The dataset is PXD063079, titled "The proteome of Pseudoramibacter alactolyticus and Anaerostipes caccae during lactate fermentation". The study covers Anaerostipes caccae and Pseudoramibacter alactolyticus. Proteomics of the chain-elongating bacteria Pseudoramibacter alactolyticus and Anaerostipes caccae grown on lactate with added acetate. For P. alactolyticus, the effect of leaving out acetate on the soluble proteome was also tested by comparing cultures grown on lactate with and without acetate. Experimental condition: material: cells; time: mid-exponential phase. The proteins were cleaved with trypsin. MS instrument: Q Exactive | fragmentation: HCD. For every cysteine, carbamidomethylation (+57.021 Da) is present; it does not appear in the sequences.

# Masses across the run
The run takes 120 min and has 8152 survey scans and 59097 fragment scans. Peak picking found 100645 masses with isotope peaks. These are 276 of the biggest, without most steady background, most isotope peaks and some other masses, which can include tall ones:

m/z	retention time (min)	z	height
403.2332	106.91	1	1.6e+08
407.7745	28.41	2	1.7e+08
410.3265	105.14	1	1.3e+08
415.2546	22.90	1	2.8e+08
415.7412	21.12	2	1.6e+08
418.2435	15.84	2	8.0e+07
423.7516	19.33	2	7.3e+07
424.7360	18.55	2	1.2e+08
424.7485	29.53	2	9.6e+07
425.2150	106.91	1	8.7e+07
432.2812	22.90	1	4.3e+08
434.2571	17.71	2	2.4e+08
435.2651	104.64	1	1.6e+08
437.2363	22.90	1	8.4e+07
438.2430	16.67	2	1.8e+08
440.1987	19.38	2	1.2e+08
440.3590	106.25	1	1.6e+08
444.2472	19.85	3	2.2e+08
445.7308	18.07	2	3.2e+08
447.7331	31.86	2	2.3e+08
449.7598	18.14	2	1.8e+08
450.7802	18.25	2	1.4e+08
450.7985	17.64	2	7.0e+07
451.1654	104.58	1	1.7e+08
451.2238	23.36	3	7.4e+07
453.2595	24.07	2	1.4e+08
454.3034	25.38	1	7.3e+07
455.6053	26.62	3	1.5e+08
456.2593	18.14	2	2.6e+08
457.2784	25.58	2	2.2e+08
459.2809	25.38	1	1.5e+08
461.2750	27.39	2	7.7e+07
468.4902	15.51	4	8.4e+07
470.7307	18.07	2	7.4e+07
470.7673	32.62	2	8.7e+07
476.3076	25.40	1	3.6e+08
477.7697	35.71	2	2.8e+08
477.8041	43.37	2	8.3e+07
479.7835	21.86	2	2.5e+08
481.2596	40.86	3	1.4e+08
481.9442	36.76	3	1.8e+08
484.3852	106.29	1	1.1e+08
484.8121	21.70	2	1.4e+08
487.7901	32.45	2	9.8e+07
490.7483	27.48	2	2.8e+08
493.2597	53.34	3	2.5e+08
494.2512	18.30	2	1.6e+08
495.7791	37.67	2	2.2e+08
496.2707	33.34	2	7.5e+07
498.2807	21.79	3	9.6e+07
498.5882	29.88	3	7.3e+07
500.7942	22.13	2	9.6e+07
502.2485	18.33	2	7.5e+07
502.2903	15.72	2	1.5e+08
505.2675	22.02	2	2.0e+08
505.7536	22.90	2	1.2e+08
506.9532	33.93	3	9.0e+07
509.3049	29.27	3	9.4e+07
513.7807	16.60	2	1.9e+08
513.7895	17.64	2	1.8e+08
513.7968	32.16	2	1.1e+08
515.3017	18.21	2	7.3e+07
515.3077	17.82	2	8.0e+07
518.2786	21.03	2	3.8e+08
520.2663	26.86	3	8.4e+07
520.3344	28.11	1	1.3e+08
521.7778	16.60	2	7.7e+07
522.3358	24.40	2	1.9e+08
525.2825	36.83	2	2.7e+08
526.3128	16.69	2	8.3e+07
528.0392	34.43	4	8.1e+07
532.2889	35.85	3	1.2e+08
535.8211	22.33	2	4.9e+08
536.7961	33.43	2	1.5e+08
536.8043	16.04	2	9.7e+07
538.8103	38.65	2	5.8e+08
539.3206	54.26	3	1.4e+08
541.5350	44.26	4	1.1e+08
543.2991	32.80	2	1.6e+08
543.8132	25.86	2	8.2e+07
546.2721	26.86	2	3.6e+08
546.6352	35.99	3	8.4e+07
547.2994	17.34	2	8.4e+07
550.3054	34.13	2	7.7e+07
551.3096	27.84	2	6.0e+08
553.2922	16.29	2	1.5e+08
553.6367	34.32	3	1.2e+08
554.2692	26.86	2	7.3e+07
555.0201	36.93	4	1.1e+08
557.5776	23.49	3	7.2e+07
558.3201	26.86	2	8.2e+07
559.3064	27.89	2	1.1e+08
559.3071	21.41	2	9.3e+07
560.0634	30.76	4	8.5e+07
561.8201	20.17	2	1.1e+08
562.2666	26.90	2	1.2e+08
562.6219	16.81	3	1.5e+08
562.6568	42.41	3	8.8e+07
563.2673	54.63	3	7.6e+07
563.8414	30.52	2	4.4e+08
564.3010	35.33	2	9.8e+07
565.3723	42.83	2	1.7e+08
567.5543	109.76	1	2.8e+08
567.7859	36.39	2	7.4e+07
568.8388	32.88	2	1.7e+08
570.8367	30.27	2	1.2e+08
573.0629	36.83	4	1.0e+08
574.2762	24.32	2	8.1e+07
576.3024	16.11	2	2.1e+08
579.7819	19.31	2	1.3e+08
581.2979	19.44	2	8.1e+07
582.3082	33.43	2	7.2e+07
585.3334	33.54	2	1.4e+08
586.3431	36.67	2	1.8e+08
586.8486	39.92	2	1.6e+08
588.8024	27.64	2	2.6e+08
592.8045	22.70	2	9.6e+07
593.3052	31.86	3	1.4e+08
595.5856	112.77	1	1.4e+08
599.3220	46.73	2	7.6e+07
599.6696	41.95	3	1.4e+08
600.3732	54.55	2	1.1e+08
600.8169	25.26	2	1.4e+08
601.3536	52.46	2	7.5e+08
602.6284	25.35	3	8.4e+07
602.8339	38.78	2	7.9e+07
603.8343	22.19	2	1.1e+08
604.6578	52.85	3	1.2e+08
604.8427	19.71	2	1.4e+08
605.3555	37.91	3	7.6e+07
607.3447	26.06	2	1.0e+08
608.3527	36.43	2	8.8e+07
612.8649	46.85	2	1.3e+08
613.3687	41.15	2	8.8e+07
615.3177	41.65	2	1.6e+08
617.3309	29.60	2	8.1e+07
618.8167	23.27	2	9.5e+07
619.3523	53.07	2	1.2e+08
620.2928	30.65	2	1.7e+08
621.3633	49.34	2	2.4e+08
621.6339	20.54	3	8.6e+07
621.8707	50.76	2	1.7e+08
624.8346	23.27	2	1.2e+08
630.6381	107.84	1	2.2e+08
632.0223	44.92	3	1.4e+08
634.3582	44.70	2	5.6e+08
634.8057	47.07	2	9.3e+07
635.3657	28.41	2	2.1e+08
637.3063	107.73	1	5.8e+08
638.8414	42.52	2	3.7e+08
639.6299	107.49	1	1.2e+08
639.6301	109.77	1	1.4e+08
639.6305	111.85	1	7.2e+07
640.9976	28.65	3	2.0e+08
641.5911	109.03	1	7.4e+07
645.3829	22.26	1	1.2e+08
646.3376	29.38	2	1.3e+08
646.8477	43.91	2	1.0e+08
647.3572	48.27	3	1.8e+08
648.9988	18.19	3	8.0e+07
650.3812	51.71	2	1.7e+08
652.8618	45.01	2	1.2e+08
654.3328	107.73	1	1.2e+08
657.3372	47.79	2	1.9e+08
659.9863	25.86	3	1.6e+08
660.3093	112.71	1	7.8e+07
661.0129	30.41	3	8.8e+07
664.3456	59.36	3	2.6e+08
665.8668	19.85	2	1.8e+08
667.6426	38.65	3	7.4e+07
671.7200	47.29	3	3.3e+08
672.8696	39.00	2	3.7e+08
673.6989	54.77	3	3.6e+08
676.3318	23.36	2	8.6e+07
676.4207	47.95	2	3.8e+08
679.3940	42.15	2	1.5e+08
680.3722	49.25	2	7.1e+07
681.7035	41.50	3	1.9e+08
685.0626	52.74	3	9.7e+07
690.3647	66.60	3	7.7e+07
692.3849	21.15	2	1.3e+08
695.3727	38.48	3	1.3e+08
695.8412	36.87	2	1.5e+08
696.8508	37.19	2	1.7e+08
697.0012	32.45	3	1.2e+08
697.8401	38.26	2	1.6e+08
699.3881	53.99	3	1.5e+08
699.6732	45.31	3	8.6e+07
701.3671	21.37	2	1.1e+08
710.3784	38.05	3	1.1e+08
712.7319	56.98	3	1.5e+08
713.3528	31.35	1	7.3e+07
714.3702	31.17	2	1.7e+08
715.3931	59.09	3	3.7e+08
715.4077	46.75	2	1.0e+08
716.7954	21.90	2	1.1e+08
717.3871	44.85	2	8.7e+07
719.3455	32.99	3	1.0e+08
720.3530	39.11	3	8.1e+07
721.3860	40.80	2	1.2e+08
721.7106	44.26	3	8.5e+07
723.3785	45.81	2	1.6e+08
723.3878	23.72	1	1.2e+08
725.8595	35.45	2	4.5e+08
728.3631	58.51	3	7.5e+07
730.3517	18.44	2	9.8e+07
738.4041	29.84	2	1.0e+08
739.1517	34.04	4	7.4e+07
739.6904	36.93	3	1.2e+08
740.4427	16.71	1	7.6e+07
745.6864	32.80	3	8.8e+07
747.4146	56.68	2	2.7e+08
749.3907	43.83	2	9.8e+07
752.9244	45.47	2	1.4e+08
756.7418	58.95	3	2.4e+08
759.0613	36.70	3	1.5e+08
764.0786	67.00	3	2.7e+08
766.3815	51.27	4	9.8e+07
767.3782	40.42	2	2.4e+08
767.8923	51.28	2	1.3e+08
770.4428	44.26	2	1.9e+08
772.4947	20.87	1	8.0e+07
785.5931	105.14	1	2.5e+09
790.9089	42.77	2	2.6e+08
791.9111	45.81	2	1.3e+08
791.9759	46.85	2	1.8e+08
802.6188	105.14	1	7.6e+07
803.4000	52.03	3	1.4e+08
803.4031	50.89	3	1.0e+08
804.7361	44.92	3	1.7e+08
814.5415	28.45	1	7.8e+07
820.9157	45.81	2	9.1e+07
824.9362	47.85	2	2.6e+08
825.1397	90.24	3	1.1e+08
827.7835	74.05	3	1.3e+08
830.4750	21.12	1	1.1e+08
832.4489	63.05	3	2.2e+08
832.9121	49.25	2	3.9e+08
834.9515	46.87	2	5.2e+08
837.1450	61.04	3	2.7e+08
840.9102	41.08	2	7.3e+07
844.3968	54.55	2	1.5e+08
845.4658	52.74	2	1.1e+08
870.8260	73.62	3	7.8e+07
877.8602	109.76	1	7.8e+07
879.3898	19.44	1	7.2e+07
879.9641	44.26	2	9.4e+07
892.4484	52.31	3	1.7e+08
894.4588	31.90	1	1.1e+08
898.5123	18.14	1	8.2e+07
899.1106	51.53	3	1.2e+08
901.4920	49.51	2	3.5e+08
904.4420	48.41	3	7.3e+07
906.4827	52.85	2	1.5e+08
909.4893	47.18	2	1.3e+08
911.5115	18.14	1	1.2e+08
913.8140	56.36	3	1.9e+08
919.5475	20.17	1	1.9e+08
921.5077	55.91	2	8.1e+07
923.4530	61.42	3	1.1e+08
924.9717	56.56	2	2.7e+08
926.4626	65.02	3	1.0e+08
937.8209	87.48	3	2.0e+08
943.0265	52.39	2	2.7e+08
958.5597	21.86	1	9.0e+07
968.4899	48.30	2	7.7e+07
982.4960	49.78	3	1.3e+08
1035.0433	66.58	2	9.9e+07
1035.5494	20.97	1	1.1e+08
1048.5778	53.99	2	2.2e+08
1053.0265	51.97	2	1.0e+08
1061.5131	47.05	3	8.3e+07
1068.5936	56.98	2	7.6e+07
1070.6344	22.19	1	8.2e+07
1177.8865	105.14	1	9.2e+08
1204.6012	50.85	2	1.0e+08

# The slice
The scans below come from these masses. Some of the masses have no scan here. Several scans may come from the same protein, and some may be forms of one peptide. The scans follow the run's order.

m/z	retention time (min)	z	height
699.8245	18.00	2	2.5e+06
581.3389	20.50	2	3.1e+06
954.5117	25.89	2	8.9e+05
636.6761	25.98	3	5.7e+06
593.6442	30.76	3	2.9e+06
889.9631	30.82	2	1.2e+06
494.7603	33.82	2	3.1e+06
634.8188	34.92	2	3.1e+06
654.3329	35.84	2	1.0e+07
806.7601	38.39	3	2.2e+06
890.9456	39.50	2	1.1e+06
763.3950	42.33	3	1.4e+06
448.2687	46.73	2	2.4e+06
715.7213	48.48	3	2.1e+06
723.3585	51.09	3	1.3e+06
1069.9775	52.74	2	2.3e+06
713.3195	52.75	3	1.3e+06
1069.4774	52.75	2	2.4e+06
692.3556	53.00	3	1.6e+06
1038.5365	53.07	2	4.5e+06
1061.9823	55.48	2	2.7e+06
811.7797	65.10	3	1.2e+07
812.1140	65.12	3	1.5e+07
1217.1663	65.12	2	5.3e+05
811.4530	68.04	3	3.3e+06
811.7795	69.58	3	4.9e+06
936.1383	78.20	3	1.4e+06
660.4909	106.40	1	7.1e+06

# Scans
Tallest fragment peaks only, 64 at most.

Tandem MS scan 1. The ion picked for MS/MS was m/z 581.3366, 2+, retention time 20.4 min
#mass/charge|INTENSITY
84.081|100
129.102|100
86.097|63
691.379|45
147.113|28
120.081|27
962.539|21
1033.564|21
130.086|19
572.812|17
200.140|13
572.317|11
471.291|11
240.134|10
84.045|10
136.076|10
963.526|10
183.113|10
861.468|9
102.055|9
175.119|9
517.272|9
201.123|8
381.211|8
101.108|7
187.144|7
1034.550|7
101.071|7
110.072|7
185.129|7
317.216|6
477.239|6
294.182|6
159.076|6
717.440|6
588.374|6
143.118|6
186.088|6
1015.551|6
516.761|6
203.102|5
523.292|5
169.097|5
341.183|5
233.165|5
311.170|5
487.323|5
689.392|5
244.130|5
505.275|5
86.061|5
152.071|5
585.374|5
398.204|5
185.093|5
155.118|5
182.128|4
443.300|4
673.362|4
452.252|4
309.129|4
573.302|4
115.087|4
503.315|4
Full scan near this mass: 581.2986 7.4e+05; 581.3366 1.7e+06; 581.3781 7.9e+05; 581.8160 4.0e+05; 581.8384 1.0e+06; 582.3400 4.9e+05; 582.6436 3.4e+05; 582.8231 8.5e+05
Rank 1: KATGLPAAASFK
Estimated confidence: 0.99
From: AICARFT/IMPCHase bienzyme (ANACAC_02685, B0MGH2, Anaerostipes caccae)
Explained peaks: 84.081 -> Imm-K-NH3; 86.097 -> Imm-L/I; 101.108 -> a1; 120.081 -> Imm-F; 129.102 -> y1-H2O; 130.086 -> y1-NH3; 147.113 -> y1; 159.076 -> internal-TG; 169.097 -> internal-PA; 182.128 -> b2-H2O; 183.113 -> b2-NH3; 200.140 -> b2; 240.134 -> internal-PAA; 294.182 -> y2; 311.170 -> internal-PAAA; 341.183 -> b4-NH3; 381.211 -> y3; 398.204 -> internal-PAAAS; 443.300 -> a5; 452.252 -> y4; 471.291 -> b5; 505.275 -> y5-H2O; 523.292 -> y5; 572.812 -> prec-NH3++; 673.362 -> y7-H2O; 691.379 -> y7; 861.468 -> y9; 962.539 -> y10; 1015.551 -> b11; 1033.564 -> y11

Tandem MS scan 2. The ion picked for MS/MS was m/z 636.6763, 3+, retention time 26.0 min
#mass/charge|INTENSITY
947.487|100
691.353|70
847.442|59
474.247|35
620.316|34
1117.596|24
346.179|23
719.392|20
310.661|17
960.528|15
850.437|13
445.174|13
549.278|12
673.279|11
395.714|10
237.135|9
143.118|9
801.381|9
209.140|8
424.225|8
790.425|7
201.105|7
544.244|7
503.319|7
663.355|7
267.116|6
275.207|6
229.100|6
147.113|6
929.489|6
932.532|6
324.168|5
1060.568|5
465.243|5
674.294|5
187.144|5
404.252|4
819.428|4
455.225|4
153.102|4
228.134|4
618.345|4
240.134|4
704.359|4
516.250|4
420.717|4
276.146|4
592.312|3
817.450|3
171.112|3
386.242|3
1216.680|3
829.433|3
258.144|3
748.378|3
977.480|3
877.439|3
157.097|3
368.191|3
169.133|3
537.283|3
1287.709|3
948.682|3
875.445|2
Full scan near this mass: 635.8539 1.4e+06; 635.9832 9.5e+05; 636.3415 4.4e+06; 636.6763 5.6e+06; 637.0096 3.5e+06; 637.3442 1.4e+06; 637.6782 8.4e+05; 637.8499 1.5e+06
Rank 1: HVSPAGAAVGLPMTDVEKK as its M+1 isotope
Estimated confidence: 0.99
From: AICARFT/IMPCHase bienzyme (ANACAC_02685, B0MGH2, Anaerostipes caccae)
Explained peaks: 143.118 -> internal-AV-CO; 147.113 -> y1; 157.097 -> internal-VG; 171.112 -> internal-AV; 201.105 -> internal-PM-CO; 209.140 -> a2; 228.134 -> internal-AVG; 229.100 -> internal-PM; 237.135 -> b2; 240.134 -> internal-EK-H2O; 258.144 -> internal-EK; 275.207 -> y2; 310.661 -> b7++; 324.168 -> b3; 346.179 -> b8++; 368.191 -> internal-PAGAA; 386.242 -> y3-H2O; 395.714 -> b9++; 404.252 -> y3; 424.225 -> b10++; 445.174 -> internal-PMTD; 465.243 -> y8-H2O++; 474.247 -> y8++; 503.319 -> y4; 544.244 -> internal-PMTDV; 549.278 -> b6; 618.345 -> y5; 620.316 -> b7; 663.355 -> a8; 691.353 -> b8; 719.392 -> y6; 790.425 -> b9; 829.433 -> b10-H2O; 847.442 -> b10; 850.437 -> y7; 932.532 -> a11; 947.487 -> y8; 960.528 -> b11; 1060.568 -> y9; 1117.596 -> y10; 1287.709 -> y12

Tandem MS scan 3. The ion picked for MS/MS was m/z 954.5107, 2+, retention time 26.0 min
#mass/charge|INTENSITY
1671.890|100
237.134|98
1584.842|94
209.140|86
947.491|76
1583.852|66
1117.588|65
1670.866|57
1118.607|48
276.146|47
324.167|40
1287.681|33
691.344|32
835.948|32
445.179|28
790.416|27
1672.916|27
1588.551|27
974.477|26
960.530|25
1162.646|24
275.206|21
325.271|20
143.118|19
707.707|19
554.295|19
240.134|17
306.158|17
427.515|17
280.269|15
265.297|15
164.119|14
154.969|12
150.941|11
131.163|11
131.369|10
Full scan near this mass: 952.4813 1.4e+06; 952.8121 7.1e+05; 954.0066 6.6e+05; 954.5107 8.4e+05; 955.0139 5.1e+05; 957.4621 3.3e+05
Rank 1: HVSPAGAAVGLPMTDVEKK as its M+1 isotope
Estimated confidence: 0.90
From: AICARFT/IMPCHase bienzyme (ANACAC_02685, B0MGH2, Anaerostipes caccae)
Explained peaks: 209.140 -> a2; 237.134 -> b2; 275.206 -> y2; 306.158 -> b3-H2O; 324.167 -> b3; 691.344 -> b8; 790.416 -> b9; 835.948 -> y17++; 947.491 -> y8; 960.530 -> b11; 1117.588 -> y10; 1287.681 -> y12; 1583.852 -> y16; 1584.842 -> y16 iso1; 1670.866 -> y17

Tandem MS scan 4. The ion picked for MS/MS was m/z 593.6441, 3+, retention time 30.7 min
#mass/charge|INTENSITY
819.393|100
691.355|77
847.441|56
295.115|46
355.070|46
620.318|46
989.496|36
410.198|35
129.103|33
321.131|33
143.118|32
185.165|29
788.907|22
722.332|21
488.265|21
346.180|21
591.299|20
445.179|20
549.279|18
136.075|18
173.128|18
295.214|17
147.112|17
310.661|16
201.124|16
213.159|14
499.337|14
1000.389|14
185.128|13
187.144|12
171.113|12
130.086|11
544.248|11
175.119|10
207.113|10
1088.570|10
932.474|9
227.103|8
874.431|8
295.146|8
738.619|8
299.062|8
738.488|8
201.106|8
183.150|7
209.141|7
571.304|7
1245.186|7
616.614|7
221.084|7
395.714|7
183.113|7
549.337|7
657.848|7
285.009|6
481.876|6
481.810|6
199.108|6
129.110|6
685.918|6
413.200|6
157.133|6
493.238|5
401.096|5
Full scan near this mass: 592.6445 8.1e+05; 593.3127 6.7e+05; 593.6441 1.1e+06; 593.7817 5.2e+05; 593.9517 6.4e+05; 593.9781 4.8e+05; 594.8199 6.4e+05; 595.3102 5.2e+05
Rank 1: HVSPAGAAVGLPMTDVEK
Estimated confidence: 0.99
From: AICARFT/IMPCHase bienzyme (ANACAC_02685, B0MGH2, Anaerostipes caccae)
Explained peaks: 129.103 -> y1-H2O; 130.086 -> y1-NH3; 143.118 -> internal-AV-CO; 147.112 -> y1; 171.113 -> internal-AV; 209.141 -> a2; 310.661 -> b7++; 346.180 -> b8++; 395.714 -> b9++; 410.198 -> y7++; 549.279 -> b6; 571.304 -> y11-H2O++; 591.299 -> y5; 620.318 -> b7; 691.355 -> b8; 722.332 -> y6; 819.393 -> y7; 847.441 -> b10; 932.474 -> y8; 989.496 -> y9; 1088.570 -> y10

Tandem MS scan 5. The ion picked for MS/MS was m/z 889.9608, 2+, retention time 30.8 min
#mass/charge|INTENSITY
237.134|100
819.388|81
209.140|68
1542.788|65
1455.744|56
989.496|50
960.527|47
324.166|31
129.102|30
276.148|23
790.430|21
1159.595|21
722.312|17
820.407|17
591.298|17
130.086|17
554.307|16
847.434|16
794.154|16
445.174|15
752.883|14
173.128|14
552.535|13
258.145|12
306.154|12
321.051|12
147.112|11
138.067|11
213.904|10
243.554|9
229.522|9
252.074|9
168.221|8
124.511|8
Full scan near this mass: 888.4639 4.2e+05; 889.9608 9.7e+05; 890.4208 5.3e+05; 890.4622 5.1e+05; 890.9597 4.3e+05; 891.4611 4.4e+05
The same neutral mass as scan 4, in a different charge state and at about the same time. The peaks in common include that scan's b10, y1, y5, y7 and y9.
Rank 1: HVSPAGAAVGLPMTDVEK
Estimated confidence: 0.90
From: AICARFT/IMPCHase bienzyme (ANACAC_02685, B0MGH2, Anaerostipes caccae)
Explained peaks: 129.102 -> y1-H2O; 130.086 -> y1-NH3; 147.112 -> y1; 209.140 -> a2; 237.134 -> b2; 258.145 -> y2-H2O; 306.154 -> b3-H2O; 324.166 -> b3; 445.174 -> internal-PMTD; 591.298 -> y5; 790.430 -> b9; 819.388 -> y7; 847.434 -> b10; 960.527 -> b11; 989.496 -> y9; 1159.595 -> y11; 1455.744 -> y15; 1542.788 -> y16

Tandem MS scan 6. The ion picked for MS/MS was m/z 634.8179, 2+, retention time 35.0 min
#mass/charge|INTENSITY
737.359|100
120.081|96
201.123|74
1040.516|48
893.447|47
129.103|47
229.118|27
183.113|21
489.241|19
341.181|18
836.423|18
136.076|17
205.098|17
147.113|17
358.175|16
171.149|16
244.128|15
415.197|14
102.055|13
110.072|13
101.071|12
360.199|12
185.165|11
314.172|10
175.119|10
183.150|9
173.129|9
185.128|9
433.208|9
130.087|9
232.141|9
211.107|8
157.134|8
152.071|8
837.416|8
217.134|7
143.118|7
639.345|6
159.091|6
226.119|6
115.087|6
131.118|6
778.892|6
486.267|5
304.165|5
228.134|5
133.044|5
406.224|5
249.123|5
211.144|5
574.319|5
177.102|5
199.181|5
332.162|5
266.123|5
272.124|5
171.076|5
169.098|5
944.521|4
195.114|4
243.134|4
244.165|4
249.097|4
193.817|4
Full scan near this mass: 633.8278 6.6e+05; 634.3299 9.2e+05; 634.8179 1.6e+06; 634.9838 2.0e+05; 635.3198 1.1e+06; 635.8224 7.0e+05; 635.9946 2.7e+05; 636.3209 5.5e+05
Rank 1: EVFGVTFEQGR
Estimated confidence: 0.99
From: AICARFT/IMPCHase bienzyme (ANACAC_02685, B0MGH2, Anaerostipes caccae)
Explained peaks: 101.071 -> Imm-Q; 102.055 -> a1; 120.081 -> Imm-F; 175.119 -> y1; 177.102 -> internal-FG-CO; 201.123 -> a2; 205.098 -> internal-FG; 211.107 -> b2-H2O; 229.118 -> b2; 232.141 -> y2; 249.123 -> internal-TF; 304.165 -> internal-VFG; 358.175 -> b3-H2O; 360.199 -> y3; 415.197 -> b4-H2O; 433.208 -> b4; 489.241 -> y4; 737.359 -> y6; 836.423 -> y7; 893.447 -> y8; 1040.516 -> y9

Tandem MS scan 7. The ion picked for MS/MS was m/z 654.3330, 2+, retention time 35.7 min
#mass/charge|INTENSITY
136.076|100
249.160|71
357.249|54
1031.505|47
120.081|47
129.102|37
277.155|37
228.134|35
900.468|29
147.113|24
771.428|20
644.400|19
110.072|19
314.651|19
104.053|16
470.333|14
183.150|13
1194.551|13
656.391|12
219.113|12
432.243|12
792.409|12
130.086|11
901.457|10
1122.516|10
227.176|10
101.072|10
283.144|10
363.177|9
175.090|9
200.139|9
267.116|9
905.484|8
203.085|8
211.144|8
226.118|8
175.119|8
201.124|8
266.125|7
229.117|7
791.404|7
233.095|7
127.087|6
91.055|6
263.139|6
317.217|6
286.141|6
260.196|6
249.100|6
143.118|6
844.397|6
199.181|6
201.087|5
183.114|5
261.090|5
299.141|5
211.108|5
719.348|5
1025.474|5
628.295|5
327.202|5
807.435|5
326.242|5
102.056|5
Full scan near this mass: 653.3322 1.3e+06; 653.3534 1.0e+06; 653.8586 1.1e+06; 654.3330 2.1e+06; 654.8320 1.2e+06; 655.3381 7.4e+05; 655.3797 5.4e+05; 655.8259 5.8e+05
Rank 1: IYMEDGELPIK
Estimated confidence: 0.99
From: AICARFT/IMPCHase bienzyme (ANACAC_02685, B0MGH2, Anaerostipes caccae)
Explained peaks: 102.056 -> Imm-E; 104.053 -> Imm-M; 129.102 -> y1-H2O; 130.086 -> y1-NH3; 136.076 -> Imm-Y; 147.113 -> y1; 183.150 -> internal-LP-CO; 211.144 -> internal-LP; 233.095 -> internal-ME-CO; 249.160 -> a2; 260.196 -> y2; 261.090 -> internal-ME; 277.155 -> b2; 357.249 -> y3; 470.333 -> y4; 656.391 -> y6; 771.428 -> y7; 900.468 -> y8; 1031.505 -> y9

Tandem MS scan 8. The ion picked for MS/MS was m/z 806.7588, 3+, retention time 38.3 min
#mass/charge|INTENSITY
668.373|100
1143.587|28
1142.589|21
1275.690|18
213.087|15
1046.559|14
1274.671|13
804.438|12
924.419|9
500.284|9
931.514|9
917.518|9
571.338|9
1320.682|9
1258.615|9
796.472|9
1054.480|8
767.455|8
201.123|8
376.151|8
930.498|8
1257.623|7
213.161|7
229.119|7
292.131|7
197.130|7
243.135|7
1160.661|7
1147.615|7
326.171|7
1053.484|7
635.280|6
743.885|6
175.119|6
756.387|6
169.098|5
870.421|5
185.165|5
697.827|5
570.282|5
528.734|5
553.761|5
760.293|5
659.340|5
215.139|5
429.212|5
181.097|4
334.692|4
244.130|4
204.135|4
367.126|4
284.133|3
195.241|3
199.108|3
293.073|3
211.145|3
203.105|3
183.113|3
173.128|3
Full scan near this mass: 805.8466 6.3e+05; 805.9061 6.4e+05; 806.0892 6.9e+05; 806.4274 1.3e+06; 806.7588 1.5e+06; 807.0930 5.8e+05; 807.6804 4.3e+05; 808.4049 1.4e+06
Rank 1: KKGNYNVIEIDPDYVPAPVER as its M+2 isotope
Estimated confidence: 0.99
From: AICARFT/IMPCHase bienzyme (ANACAC_02685, B0MGH2, Anaerostipes caccae)
Explained peaks: 169.098 -> internal-PA; 175.119 -> y1; 185.165 -> internal-VI-CO; 197.130 -> internal-VP; 201.123 -> internal-ID-CO; 213.087 -> internal-DP; 213.161 -> internal-VI; 215.139 -> internal-IE-CO; 229.119 -> internal-ID; 243.135 -> internal-IE; 326.171 -> y6-NH3++; 334.692 -> y6++; 376.151 -> internal-PDY; 500.284 -> y4; 668.373 -> y6; 743.885 -> b13++; 767.455 -> y7; 804.438 -> b7; 917.518 -> b8; 930.498 -> y8; 1046.559 -> b9; 1142.589 -> y10; 1143.587 -> y10 iso1; 1257.623 -> y11; 1274.671 -> b11

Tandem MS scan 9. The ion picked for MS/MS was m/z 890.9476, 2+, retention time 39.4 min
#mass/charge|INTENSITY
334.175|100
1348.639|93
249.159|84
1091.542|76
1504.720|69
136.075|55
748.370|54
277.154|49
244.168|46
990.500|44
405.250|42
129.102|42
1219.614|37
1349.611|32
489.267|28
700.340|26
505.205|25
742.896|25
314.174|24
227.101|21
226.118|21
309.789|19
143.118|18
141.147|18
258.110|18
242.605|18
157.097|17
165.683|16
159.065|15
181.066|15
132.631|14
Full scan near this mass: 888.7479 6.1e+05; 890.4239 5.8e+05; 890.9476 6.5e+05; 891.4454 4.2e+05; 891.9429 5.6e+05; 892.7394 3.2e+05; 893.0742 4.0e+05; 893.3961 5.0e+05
Rank 1: YLGVEQTELDFNQPK
Estimated confidence: 0.99
From: L-fucose isomerase C-terminal domain-containing protein (ANACAC_02791, B0MGS2, Anaerostipes caccae)
Explained peaks: 129.102 -> y1-H2O; 136.075 -> Imm-Y; 157.097 -> internal-GV; 226.118 -> internal-QP; 244.168 -> y2; 249.159 -> a2; 258.110 -> internal-EQ; 277.154 -> b2; 334.175 -> b3; 505.205 -> internal-DFNQ; 748.370 -> y6; 990.500 -> y8; 1091.542 -> y9; 1219.614 -> y10; 1348.639 -> y11; 1504.720 -> y13

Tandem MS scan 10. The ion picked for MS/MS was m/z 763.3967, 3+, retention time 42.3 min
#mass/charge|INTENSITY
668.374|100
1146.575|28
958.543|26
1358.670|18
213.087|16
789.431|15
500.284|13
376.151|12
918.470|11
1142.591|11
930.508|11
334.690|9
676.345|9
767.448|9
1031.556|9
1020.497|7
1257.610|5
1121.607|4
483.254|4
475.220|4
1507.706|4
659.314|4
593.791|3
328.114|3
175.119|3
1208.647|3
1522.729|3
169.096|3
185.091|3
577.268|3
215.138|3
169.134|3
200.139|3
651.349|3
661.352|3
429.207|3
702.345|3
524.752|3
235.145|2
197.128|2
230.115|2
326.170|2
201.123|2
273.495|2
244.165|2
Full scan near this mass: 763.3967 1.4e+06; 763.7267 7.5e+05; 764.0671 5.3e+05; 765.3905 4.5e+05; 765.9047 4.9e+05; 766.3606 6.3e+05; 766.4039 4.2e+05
Rank 1: KGNYNVIEIDPDYVPAPVER
Estimated confidence: 0.90
From: AICARFT/IMPCHase bienzyme (ANACAC_02685, B0MGH2, Anaerostipes caccae)
Explained peaks: 169.096 -> b2-NH3; 169.134 -> internal-VP-CO; 175.119 -> y1; 185.091 -> internal-DP-CO; 197.128 -> internal-VP; 213.087 -> internal-DP; 326.170 -> internal-IDP; 328.114 -> internal-DPD; 334.690 -> y6++; 376.151 -> internal-PDY; 475.220 -> internal-PDYV; 483.254 -> y4-NH3; 500.284 -> y4; 577.268 -> b5; 651.349 -> y6-NH3; 659.314 -> b6-NH3; 668.374 -> y6; 676.345 -> b6; 767.448 -> y7; 789.431 -> b7; 918.470 -> b8; 930.508 -> y8; 1031.556 -> b9; 1142.591 -> y10; 1146.575 -> b10; 1257.610 -> y11; 1358.670 -> b12

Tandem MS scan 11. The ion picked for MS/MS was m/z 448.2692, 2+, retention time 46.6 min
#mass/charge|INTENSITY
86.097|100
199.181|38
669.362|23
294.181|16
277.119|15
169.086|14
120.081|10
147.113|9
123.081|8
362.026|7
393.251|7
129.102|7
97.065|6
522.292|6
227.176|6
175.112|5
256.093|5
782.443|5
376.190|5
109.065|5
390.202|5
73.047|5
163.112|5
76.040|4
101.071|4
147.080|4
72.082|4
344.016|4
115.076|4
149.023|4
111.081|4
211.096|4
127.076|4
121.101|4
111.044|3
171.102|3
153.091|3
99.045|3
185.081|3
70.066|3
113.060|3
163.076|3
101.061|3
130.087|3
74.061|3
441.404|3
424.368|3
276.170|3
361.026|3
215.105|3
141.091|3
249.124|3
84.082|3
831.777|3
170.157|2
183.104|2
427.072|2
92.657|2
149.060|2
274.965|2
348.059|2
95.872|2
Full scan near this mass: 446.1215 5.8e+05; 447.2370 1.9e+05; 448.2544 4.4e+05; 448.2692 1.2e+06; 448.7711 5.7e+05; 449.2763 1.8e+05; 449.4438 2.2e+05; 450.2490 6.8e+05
Rank 1: LLFEVFK
Estimated confidence: 0.99
From: L-fucose isomerase C-terminal domain-containing protein (ANACAC_02791, B0MGS2, Anaerostipes caccae)
Explained peaks: 72.082 -> Imm-V; 84.082 -> Imm-K-NH3; 86.097 -> Imm-L/I; 120.081 -> Imm-F; 129.102 -> y1-H2O; 130.087 -> y1-NH3; 147.113 -> y1; 199.181 -> a2; 227.176 -> b2; 249.124 -> internal-FE-CO; 276.170 -> y2-H2O; 277.119 -> internal-FE; 294.181 -> y2; 376.190 -> internal-FEV; 390.202 -> internal-LFE; 393.251 -> y3; 522.292 -> y4; 669.362 -> y5; 782.443 -> y6

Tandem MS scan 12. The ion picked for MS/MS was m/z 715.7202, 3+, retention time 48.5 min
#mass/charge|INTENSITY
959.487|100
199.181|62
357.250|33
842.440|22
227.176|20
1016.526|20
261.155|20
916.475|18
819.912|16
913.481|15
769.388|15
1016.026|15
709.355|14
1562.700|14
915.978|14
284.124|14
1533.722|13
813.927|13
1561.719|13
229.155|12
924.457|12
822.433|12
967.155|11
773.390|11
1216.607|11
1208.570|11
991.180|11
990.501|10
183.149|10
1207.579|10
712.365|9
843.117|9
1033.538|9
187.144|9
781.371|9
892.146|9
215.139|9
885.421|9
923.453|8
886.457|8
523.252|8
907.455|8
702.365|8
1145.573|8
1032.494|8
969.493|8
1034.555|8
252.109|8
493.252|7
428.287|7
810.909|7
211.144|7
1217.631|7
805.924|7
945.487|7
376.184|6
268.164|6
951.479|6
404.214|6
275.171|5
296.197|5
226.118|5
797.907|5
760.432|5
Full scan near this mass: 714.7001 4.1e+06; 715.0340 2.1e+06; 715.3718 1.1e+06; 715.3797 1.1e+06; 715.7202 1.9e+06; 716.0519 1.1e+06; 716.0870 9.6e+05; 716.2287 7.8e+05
Rank 1: IISFGPRPQDFLACNAPIK as its M+1 isotope
Estimated confidence: 0.99
From: L-fucose isomerase C-terminal domain-containing protein (ANACAC_02791, B0MGS2, Anaerostipes caccae)
Explained peaks: 183.149 -> internal-PI-CO; 199.181 -> a2; 211.144 -> internal-PI; 226.118 -> internal-PQ; 227.176 -> b2; 296.197 -> b3-H2O; 357.250 -> y3; 428.287 -> y4; 702.365 -> y6; 773.390 -> y7; 813.927 -> y14++; 842.440 -> y15++; 907.455 -> y16-NH3++; 915.978 -> y16++; 916.475 -> y16++ iso1; 959.487 -> y17++; 990.501 -> b18-H2O++; 1016.026 -> y18++; 1016.526 -> y9-NH3; 1033.538 -> y9

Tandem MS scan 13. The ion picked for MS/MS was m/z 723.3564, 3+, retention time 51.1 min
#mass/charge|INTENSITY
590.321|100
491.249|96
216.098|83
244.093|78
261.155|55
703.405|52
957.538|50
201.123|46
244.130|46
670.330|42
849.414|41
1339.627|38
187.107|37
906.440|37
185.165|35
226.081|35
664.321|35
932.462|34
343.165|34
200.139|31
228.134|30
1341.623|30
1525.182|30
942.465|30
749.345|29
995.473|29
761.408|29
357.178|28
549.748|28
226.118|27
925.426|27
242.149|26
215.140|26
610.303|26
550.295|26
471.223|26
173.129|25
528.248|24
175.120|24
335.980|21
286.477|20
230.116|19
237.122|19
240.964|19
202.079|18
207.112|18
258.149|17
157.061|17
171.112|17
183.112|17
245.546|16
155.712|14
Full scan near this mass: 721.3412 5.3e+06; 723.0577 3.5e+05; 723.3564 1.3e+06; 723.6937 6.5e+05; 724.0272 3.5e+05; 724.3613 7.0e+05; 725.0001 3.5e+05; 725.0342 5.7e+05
Rank 1: NELNIDKDFFNDIVTENK
Estimated confidence: 0.99
From: AICARFT/IMPCHase bienzyme (ANACAC_02685, B0MGH2, Anaerostipes caccae)
Explained peaks: 173.129 -> internal-VT-CO; 183.112 -> internal-VT-H2O; 200.139 -> internal-LN-CO; 201.123 -> internal-VT; 216.098 -> a2; 226.081 -> b2-H2O; 228.134 -> internal-LN; 237.122 -> y4-H2O++; 244.093 -> b2; 244.130 -> y2-NH3; 261.155 -> y2; 357.178 -> b3; 471.223 -> b4; 491.249 -> y4; 590.321 -> y5; 703.405 -> y6; 849.414 -> y14++; 906.440 -> y15++; 925.426 -> b8-NH3; 932.462 -> y8; 942.465 -> b8; 1341.623 -> y11

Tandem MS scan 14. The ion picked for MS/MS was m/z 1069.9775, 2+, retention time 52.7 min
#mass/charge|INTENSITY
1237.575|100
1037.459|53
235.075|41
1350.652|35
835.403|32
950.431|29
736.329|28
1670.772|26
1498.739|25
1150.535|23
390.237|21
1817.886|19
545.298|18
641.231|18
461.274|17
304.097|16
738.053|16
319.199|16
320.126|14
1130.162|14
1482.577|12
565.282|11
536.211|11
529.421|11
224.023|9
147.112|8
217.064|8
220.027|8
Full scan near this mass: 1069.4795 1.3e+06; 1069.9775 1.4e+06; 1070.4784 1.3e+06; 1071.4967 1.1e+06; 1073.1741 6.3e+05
Rank 1: M[Oxidation]SSFGDFISLSDVCDAATAK as its M+1 isotope
Estimated confidence: 0.99
From: AICARFT/IMPCHase bienzyme (ANACAC_02685, B0MGH2, Anaerostipes caccae)
Explained peaks: 147.112 -> y1; 217.064 -> b2-H2O; 235.075 -> b2; 304.097 -> b3-H2O; 319.199 -> y3; 320.126 -> internal-FGD; 390.237 -> y4; 461.274 -> y5; 641.231 -> b6; 736.329 -> y7; 835.403 -> y8; 950.431 -> y9; 1037.459 -> y10; 1150.535 -> y11; 1237.575 -> y12; 1350.652 -> y13

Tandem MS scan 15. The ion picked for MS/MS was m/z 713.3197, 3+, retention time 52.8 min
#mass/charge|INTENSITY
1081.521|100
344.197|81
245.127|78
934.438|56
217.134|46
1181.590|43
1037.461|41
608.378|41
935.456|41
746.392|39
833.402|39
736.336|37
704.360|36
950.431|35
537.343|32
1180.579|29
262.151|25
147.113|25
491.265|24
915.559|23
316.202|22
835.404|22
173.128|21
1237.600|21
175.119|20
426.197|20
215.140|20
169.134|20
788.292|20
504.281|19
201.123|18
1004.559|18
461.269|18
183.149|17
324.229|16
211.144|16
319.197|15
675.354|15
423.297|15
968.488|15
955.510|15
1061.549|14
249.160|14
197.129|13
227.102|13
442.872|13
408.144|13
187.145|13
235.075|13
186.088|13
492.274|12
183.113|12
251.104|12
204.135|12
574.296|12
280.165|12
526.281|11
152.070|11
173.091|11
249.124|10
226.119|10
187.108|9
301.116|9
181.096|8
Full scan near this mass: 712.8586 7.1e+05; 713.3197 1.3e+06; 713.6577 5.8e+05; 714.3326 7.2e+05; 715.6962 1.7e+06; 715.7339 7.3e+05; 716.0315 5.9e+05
Rank 1: M[Oxidation]SSFGDFISLSDVCDAATAK
Estimated confidence: 0.90
From: AICARFT/IMPCHase bienzyme (ANACAC_02685, B0MGH2, Anaerostipes caccae)
Explained peaks: 147.113 -> y1; 187.108 -> y4-NH3++; 201.123 -> y2-NH3; 235.075 -> b2; 319.197 -> y3; 461.269 -> y5; 736.336 -> y7; 788.292 -> b7; 835.404 -> y8; 950.431 -> y9; 1037.461 -> y10

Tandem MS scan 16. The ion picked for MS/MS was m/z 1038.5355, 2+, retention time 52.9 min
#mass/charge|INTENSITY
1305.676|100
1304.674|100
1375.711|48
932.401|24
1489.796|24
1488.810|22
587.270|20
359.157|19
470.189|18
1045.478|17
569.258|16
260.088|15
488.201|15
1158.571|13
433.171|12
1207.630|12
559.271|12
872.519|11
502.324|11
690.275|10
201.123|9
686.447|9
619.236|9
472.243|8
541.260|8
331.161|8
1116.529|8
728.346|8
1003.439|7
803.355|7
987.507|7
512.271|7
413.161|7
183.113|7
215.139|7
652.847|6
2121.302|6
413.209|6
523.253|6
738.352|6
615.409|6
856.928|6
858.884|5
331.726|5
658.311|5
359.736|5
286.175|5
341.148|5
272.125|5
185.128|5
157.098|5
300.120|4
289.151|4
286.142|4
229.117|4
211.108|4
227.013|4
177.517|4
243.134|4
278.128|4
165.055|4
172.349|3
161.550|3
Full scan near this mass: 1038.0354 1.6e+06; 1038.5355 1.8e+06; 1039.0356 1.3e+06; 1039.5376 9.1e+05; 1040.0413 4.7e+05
Rank 1: EVSDGVIAPGYDADALEILK as its M+1 isotope
Estimated confidence: 0.99
From: AICARFT/IMPCHase bienzyme (ANACAC_02685, B0MGH2, Anaerostipes caccae)
Explained peaks: 157.098 -> internal-GV; 185.128 -> internal-IA; 201.123 -> a2; 211.108 -> b2-H2O; 215.139 -> internal-LE-CO; 229.117 -> b2; 243.134 -> internal-LE; 260.088 -> internal-SDG; 272.125 -> internal-DGV; 359.157 -> internal-VSDG; 413.161 -> b4-H2O; 433.171 -> internal-PGYD; 470.189 -> b5-H2O; 488.201 -> b5; 502.324 -> y4; 559.271 -> a6; 569.258 -> b6-H2O; 587.270 -> b6; 615.409 -> y5; 619.236 -> internal-PGYDAD; 652.847 -> y12++; 686.447 -> y6; 872.519 -> y8; 1207.630 -> y11; 1304.674 -> y12; 1305.676 -> y12 iso1; 1375.711 -> y13; 1488.810 -> y14

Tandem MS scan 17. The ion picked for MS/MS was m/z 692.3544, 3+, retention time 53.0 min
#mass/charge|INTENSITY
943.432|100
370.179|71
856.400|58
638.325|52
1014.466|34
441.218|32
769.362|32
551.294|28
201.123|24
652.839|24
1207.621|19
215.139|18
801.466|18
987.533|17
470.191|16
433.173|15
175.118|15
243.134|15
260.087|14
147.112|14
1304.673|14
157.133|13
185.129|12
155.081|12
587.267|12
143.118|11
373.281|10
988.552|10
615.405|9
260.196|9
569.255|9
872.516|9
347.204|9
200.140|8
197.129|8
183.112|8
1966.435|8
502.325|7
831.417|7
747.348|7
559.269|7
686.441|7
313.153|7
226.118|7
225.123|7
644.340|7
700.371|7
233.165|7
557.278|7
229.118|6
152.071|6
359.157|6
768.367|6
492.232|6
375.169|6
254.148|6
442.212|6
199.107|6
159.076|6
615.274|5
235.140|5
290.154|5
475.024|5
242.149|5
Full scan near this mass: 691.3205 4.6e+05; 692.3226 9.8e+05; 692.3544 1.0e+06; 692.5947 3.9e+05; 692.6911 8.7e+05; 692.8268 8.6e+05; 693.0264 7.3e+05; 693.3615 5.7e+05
Rank 1: EVSDGVIAPGYDADALEILK
Estimated confidence: 0.90
From: AICARFT/IMPCHase bienzyme (ANACAC_02685, B0MGH2, Anaerostipes caccae)
Explained peaks: 147.112 -> y1; 201.123 -> a2; 226.118 -> internal-APG; 229.118 -> b2; 260.087 -> internal-SDG; 260.196 -> y2; 359.157 -> internal-VSDG; 373.281 -> y3; 433.173 -> internal-PGYD; 470.191 -> b5-H2O; 502.325 -> y4; 559.269 -> a6; 569.255 -> b6-H2O; 587.267 -> b6; 615.405 -> y5; 652.839 -> y12++; 686.441 -> y6; 801.466 -> y7; 872.516 -> y8; 987.533 -> y9; 1207.621 -> y11; 1304.673 -> y12

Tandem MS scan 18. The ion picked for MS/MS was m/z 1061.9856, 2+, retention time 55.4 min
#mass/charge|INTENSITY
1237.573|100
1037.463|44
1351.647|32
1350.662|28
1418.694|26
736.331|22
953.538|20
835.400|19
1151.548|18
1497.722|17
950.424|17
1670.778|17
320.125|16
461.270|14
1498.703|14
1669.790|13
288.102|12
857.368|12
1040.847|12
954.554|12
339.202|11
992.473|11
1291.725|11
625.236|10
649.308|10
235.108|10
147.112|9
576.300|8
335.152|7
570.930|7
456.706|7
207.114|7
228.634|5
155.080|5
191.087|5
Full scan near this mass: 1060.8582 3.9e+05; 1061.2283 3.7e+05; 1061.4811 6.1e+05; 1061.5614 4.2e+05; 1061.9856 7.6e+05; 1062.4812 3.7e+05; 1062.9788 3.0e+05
Rank 1: MSSFGDFISLSDVCDAATAK as its M+1 isotope
Estimated confidence: 0.99
From: AICARFT/IMPCHase bienzyme (ANACAC_02685, B0MGH2, Anaerostipes caccae)
Explained peaks: 147.112 -> y1; 191.087 -> a2; 207.114 -> internal-SF-CO; 235.108 -> internal-SF; 288.102 -> b3-H2O; 320.125 -> internal-FGD; 461.270 -> y5; 576.300 -> y6; 625.236 -> b6; 736.331 -> y7; 835.400 -> y8; 950.424 -> y9; 1037.463 -> y10; 1237.573 -> y12; 1350.662 -> y13; 1497.722 -> y14; 1669.790 -> y16

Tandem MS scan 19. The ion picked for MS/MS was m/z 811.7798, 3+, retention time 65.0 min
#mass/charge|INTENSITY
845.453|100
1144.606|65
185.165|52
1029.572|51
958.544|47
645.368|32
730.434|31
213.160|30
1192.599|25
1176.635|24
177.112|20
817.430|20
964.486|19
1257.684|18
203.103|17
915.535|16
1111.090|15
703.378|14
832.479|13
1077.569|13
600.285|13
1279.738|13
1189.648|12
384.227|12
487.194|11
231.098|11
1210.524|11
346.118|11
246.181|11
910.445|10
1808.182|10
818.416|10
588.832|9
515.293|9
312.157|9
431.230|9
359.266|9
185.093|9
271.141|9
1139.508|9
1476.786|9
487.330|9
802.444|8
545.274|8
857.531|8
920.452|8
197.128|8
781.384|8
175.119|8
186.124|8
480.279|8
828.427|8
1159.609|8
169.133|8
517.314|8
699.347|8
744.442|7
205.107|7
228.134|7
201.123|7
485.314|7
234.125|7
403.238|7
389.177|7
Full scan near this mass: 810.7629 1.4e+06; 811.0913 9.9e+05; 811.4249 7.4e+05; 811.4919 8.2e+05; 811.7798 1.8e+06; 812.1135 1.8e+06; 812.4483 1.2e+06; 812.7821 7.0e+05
Rank 1: VLSGKPGYINFLDALN[Deamidated]GWQLVK
Estimated confidence: 0.98
From: AICARFT/IMPCHase bienzyme (ANACAC_02685, B0MGH2, Anaerostipes caccae)
Explained peaks: 185.165 -> a2; 186.124 -> internal-GK; 201.123 -> internal-LS; 213.160 -> b2; 228.134 -> internal-IN; 246.181 -> y2; 359.266 -> y3; 431.230 -> internal-PGYI; 485.314 -> b5; 487.194 -> internal-N[Deamidated]GWQ; 487.330 -> y4; 515.293 -> b10++; 545.274 -> internal-PGYIN; 588.832 -> b11++; 645.368 -> b12++; 730.434 -> y6; 802.444 -> b8; 828.427 -> y7-NH3; 845.453 -> y7; 915.535 -> b9; 958.544 -> y8; 1029.572 -> b10; 1111.090 -> y20++; 1144.606 -> y10; 1159.609 -> b11-NH3; 1176.635 -> b11; 1257.684 -> y11

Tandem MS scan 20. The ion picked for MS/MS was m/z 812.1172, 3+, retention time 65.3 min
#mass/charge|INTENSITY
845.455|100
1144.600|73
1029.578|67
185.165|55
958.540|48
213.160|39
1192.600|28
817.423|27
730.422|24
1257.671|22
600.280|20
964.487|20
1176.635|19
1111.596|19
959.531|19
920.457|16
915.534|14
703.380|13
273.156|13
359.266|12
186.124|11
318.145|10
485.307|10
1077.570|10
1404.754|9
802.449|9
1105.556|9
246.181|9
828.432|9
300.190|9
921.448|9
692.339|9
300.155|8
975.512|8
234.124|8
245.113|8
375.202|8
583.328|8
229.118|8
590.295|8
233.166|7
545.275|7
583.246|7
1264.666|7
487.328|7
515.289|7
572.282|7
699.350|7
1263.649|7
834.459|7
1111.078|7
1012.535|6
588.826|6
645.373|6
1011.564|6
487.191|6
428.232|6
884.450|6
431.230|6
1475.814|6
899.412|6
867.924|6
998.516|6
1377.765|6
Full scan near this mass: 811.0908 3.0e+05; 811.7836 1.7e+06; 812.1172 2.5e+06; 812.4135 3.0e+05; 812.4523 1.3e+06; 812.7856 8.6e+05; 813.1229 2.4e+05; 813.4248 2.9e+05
Rank 1: VLSGKPGYINFLDALN[Deamidated]GWQLVK as its M+1 isotope
Estimated confidence: 0.90
From: AICARFT/IMPCHase bienzyme (ANACAC_02685, B0MGH2, Anaerostipes caccae)
Explained peaks: 185.165 -> a2; 186.124 -> internal-GK; 213.160 -> b2; 229.118 -> internal-LD; 246.181 -> y2; 273.156 -> internal-SGK; 300.155 -> internal-LDA; 300.190 -> b3; 318.145 -> internal-PGY; 359.266 -> y3; 375.202 -> internal-INF; 428.232 -> internal-WQL; 431.230 -> internal-PGYI; 485.307 -> b5; 487.191 -> internal-N[Deamidated]GWQ; 487.328 -> y4; 515.289 -> b10++; 545.275 -> internal-PGYIN; 588.826 -> b11++; 645.373 -> b12++; 692.339 -> internal-PGYINF; 730.422 -> y6; 802.449 -> b8; 828.432 -> y7-NH3; 845.455 -> y7; 915.534 -> b9; 958.540 -> y8; 1011.564 -> b10-H2O; 1012.535 -> b10-NH3; 1029.578 -> b10; 1111.078 -> y20++; 1144.600 -> y10; 1176.635 -> b11; 1257.671 -> y11; 1404.754 -> b13; 1475.814 -> b14

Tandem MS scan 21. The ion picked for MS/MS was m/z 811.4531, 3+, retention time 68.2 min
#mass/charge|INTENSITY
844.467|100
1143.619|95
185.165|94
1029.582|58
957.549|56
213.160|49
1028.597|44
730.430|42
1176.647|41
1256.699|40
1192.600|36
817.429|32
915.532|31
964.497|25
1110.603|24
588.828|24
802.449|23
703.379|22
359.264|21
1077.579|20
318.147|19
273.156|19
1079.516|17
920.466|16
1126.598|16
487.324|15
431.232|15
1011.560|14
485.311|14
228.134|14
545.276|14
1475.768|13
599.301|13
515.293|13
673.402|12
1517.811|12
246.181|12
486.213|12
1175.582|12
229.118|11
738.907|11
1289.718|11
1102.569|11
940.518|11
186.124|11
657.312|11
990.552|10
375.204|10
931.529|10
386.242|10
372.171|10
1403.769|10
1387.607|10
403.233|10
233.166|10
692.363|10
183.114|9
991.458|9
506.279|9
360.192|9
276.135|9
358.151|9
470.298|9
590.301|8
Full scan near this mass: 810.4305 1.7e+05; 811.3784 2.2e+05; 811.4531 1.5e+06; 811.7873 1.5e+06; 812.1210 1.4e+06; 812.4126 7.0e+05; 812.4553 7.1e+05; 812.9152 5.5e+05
Compared with scan 19, the neutral mass is about 0.98 Da lighter. Shared peaks include that scan's b10, b10++, b11, b11++, y2, y3, y4 and y6. Moved by the same mass, divided by the ion's charge: scan 19's y7 to 844.467, y8 to 957.549, y10 to 1143.619, y11 to 1256.699, y20++ to 1110.603.
Rank 1: VLSGKPGYINFLDALNGWQLVK
Estimated confidence: 0.99
From: AICARFT/IMPCHase bienzyme (ANACAC_02685, B0MGH2, Anaerostipes caccae)
Explained peaks: 185.165 -> a2; 186.124 -> internal-GK; 213.160 -> b2; 228.134 -> internal-IN; 229.118 -> internal-LD; 246.181 -> y2; 273.156 -> internal-SGK; 318.147 -> internal-PGY; 358.151 -> internal-NGW; 359.264 -> y3; 375.204 -> internal-INF; 386.242 -> internal-LSGK; 431.232 -> internal-PGYI; 470.298 -> y4-NH3; 485.311 -> b5; 486.213 -> internal-NGWQ; 487.324 -> y4; 506.279 -> b10-H2O++; 515.293 -> b10++; 545.276 -> internal-PGYIN; 588.828 -> b11++; 673.402 -> y5; 730.430 -> y6; 802.449 -> b8; 844.467 -> y7; 915.532 -> b9; 940.518 -> y8-NH3; 957.549 -> y8; 964.497 -> b18-H2O++; 1011.560 -> b10-H2O; 1028.597 -> y9; 1029.582 -> b10; 1110.603 -> y20++; 1126.598 -> y10-NH3; 1143.619 -> y10; 1176.647 -> b11; 1256.699 -> y11; 1289.718 -> b12; 1403.769 -> y12; 1475.768 -> b14; 1517.811 -> y13

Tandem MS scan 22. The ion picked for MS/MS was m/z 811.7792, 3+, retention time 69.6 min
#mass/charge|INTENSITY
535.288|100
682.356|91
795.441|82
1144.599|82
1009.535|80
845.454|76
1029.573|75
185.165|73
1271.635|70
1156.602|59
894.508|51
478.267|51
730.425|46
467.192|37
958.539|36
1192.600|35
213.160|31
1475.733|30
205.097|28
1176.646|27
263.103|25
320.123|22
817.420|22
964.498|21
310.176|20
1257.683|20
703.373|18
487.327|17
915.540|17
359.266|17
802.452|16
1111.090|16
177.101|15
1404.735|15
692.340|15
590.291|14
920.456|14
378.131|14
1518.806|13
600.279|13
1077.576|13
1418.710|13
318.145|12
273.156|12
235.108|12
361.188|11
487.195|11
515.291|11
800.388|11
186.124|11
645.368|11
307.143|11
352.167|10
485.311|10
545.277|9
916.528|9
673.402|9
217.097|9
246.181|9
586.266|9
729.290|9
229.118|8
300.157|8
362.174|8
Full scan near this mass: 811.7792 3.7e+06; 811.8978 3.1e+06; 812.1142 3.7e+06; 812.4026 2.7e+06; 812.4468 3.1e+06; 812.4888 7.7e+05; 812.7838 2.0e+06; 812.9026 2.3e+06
Same precursor as scan 19, but 5 min later. The peaks in common include that scan's y3, y4, y6, y7, y8, y10, y11 and y20++.
Rank 1: VLSGKPGYINFLDALN[Deamidated]GWQLVK
Estimated confidence: 0.99
From: AICARFT/IMPCHase bienzyme (ANACAC_02685, B0MGH2, Anaerostipes caccae)
Explained peaks: 185.165 -> a2; 213.160 -> b2; 246.181 -> y2; 273.156 -> internal-SGK; 300.157 -> internal-LDA; 318.145 -> internal-PGY; 359.266 -> y3; 485.311 -> b5; 487.195 -> internal-N[Deamidated]GWQ; 487.327 -> y4; 515.291 -> b10++; 545.277 -> internal-PGYIN; 645.368 -> b12++; 673.402 -> y5; 692.340 -> internal-PGYINF; 730.425 -> y6; 802.452 -> b8; 845.454 -> y7; 915.540 -> b9; 958.539 -> y8; 1029.573 -> b10; 1111.090 -> y20++; 1144.599 -> y10; 1176.646 -> b11; 1257.683 -> y11; 1404.735 -> b13; 1518.806 -> y13

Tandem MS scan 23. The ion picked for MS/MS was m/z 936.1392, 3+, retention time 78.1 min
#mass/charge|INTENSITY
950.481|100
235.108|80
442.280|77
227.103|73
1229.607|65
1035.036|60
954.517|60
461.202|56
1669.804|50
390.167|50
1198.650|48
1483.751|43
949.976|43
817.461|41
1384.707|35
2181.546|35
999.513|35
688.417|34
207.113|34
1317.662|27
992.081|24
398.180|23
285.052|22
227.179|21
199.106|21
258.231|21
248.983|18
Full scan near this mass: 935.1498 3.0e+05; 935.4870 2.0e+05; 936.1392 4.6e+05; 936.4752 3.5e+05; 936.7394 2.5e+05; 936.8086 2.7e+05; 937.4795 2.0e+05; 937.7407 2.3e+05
Rank 1: AYIPEYAVGTAGEVADMIHEFVPVAR as its M+1 isotope
Estimated confidence: 0.99
From: L-fucose isomerase C-terminal domain-containing protein (ANACAC_02791, B0MGS2, Anaerostipes caccae)
Explained peaks: 207.113 -> a2; 227.103 -> internal-PE; 235.108 -> b2; 390.167 -> internal-PEY; 442.280 -> y4; 461.202 -> internal-PEYA; 688.417 -> y6; 817.461 -> y7; 949.976 -> y18++; 950.481 -> y18++ iso1; 954.517 -> y8; 999.513 -> y19++; 1035.036 -> y20++; 1198.650 -> y10; 1229.607 -> y23++; 1384.707 -> y12; 1483.751 -> y13

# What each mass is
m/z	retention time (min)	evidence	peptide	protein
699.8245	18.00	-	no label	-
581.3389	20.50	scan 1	KATGLPAAASFK	AICARFT/IMPCHase bienzyme (B0MGH2)
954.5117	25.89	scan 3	HVSPAGAAVGLPMTDVEKK as its M+1 isotope	AICARFT/IMPCHase bienzyme (B0MGH2)
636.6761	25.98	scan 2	HVSPAGAAVGLPMTDVEKK as its M+1 isotope	AICARFT/IMPCHase bienzyme (B0MGH2)
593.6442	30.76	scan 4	HVSPAGAAVGLPMTDVEK	AICARFT/IMPCHase bienzyme (B0MGH2)
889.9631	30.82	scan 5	HVSPAGAAVGLPMTDVEK	AICARFT/IMPCHase bienzyme (B0MGH2)
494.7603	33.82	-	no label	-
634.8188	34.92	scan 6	EVFGVTFEQGR	AICARFT/IMPCHase bienzyme (B0MGH2)
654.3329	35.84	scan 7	IYMEDGELPIK	AICARFT/IMPCHase bienzyme (B0MGH2)
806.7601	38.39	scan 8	KKGNYNVIEIDPDYVPAPVER as its M+2 isotope	AICARFT/IMPCHase bienzyme (B0MGH2)
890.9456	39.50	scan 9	YLGVEQTELDFNQPK	L-fucose isomerase C-terminal domain-containing protein (B0MGS2)
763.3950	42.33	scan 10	KGNYNVIEIDPDYVPAPVER	AICARFT/IMPCHase bienzyme (B0MGH2)
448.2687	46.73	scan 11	LLFEVFK	L-fucose isomerase C-terminal domain-containing protein (B0MGS2)
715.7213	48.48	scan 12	IISFGPRPQDFLACNAPIK as its M+1 isotope	L-fucose isomerase C-terminal domain-containing protein (B0MGS2)
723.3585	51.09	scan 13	NELNIDKDFFNDIVTENK	AICARFT/IMPCHase bienzyme (B0MGH2)
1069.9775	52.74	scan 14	M[Oxidation]SSFGDFISLSDVCDAATAK as its M+1 isotope	AICARFT/IMPCHase bienzyme (B0MGH2)
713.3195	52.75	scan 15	M[Oxidation]SSFGDFISLSDVCDAATAK	AICARFT/IMPCHase bienzyme (B0MGH2)
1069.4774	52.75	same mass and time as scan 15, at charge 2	M[Oxidation]SSFGDFISLSDVCDAATAK	AICARFT/IMPCHase bienzyme (B0MGH2)
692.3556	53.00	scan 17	EVSDGVIAPGYDADALEILK	AICARFT/IMPCHase bienzyme (B0MGH2)
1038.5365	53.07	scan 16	EVSDGVIAPGYDADALEILK as its M+1 isotope	AICARFT/IMPCHase bienzyme (B0MGH2)
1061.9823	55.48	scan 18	MSSFGDFISLSDVCDAATAK as its M+1 isotope	AICARFT/IMPCHase bienzyme (B0MGH2)
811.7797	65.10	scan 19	VLSGKPGYINFLDALN[Deamidated]GWQLVK	AICARFT/IMPCHase bienzyme (B0MGH2)
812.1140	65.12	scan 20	VLSGKPGYINFLDALN[Deamidated]GWQLVK as its M+1 isotope	AICARFT/IMPCHase bienzyme (B0MGH2)
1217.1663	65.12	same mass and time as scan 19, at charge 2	VLSGKPGYINFLDALN[Deamidated]GWQLVK	AICARFT/IMPCHase bienzyme (B0MGH2)
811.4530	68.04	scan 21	VLSGKPGYINFLDALNGWQLVK	AICARFT/IMPCHase bienzyme (B0MGH2)
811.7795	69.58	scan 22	VLSGKPGYINFLDALN[Deamidated]GWQLVK	AICARFT/IMPCHase bienzyme (B0MGH2)
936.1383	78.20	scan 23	AYIPEYAVGTAGEVADMIHEFVPVAR as its M+1 isotope	L-fucose isomerase C-terminal domain-containing protein (B0MGS2)
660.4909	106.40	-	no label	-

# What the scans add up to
- Scans 1, 2, 3, 4, 5, 6, 7, 8, 10, 13, 14, 15, 16, 17, 18, 19, 20, 21 and 22: 11 peptides of AICARFT/IMPCHase bienzyme (ANACAC_02685, B0MGH2, Anaerostipes caccae). These scans cover residues 19-51, 55-85, 112-131, 136-155, 158-178 and 180-208 of its 392 residues.
- Scans 9, 11, 12 and 23: 4 peptides of L-fucose isomerase C-terminal domain-containing protein (ANACAC_02791, B0MGS2, Anaerostipes caccae). These scans cover residues 132-157, 167-185 and 459-480 of its 491 residues.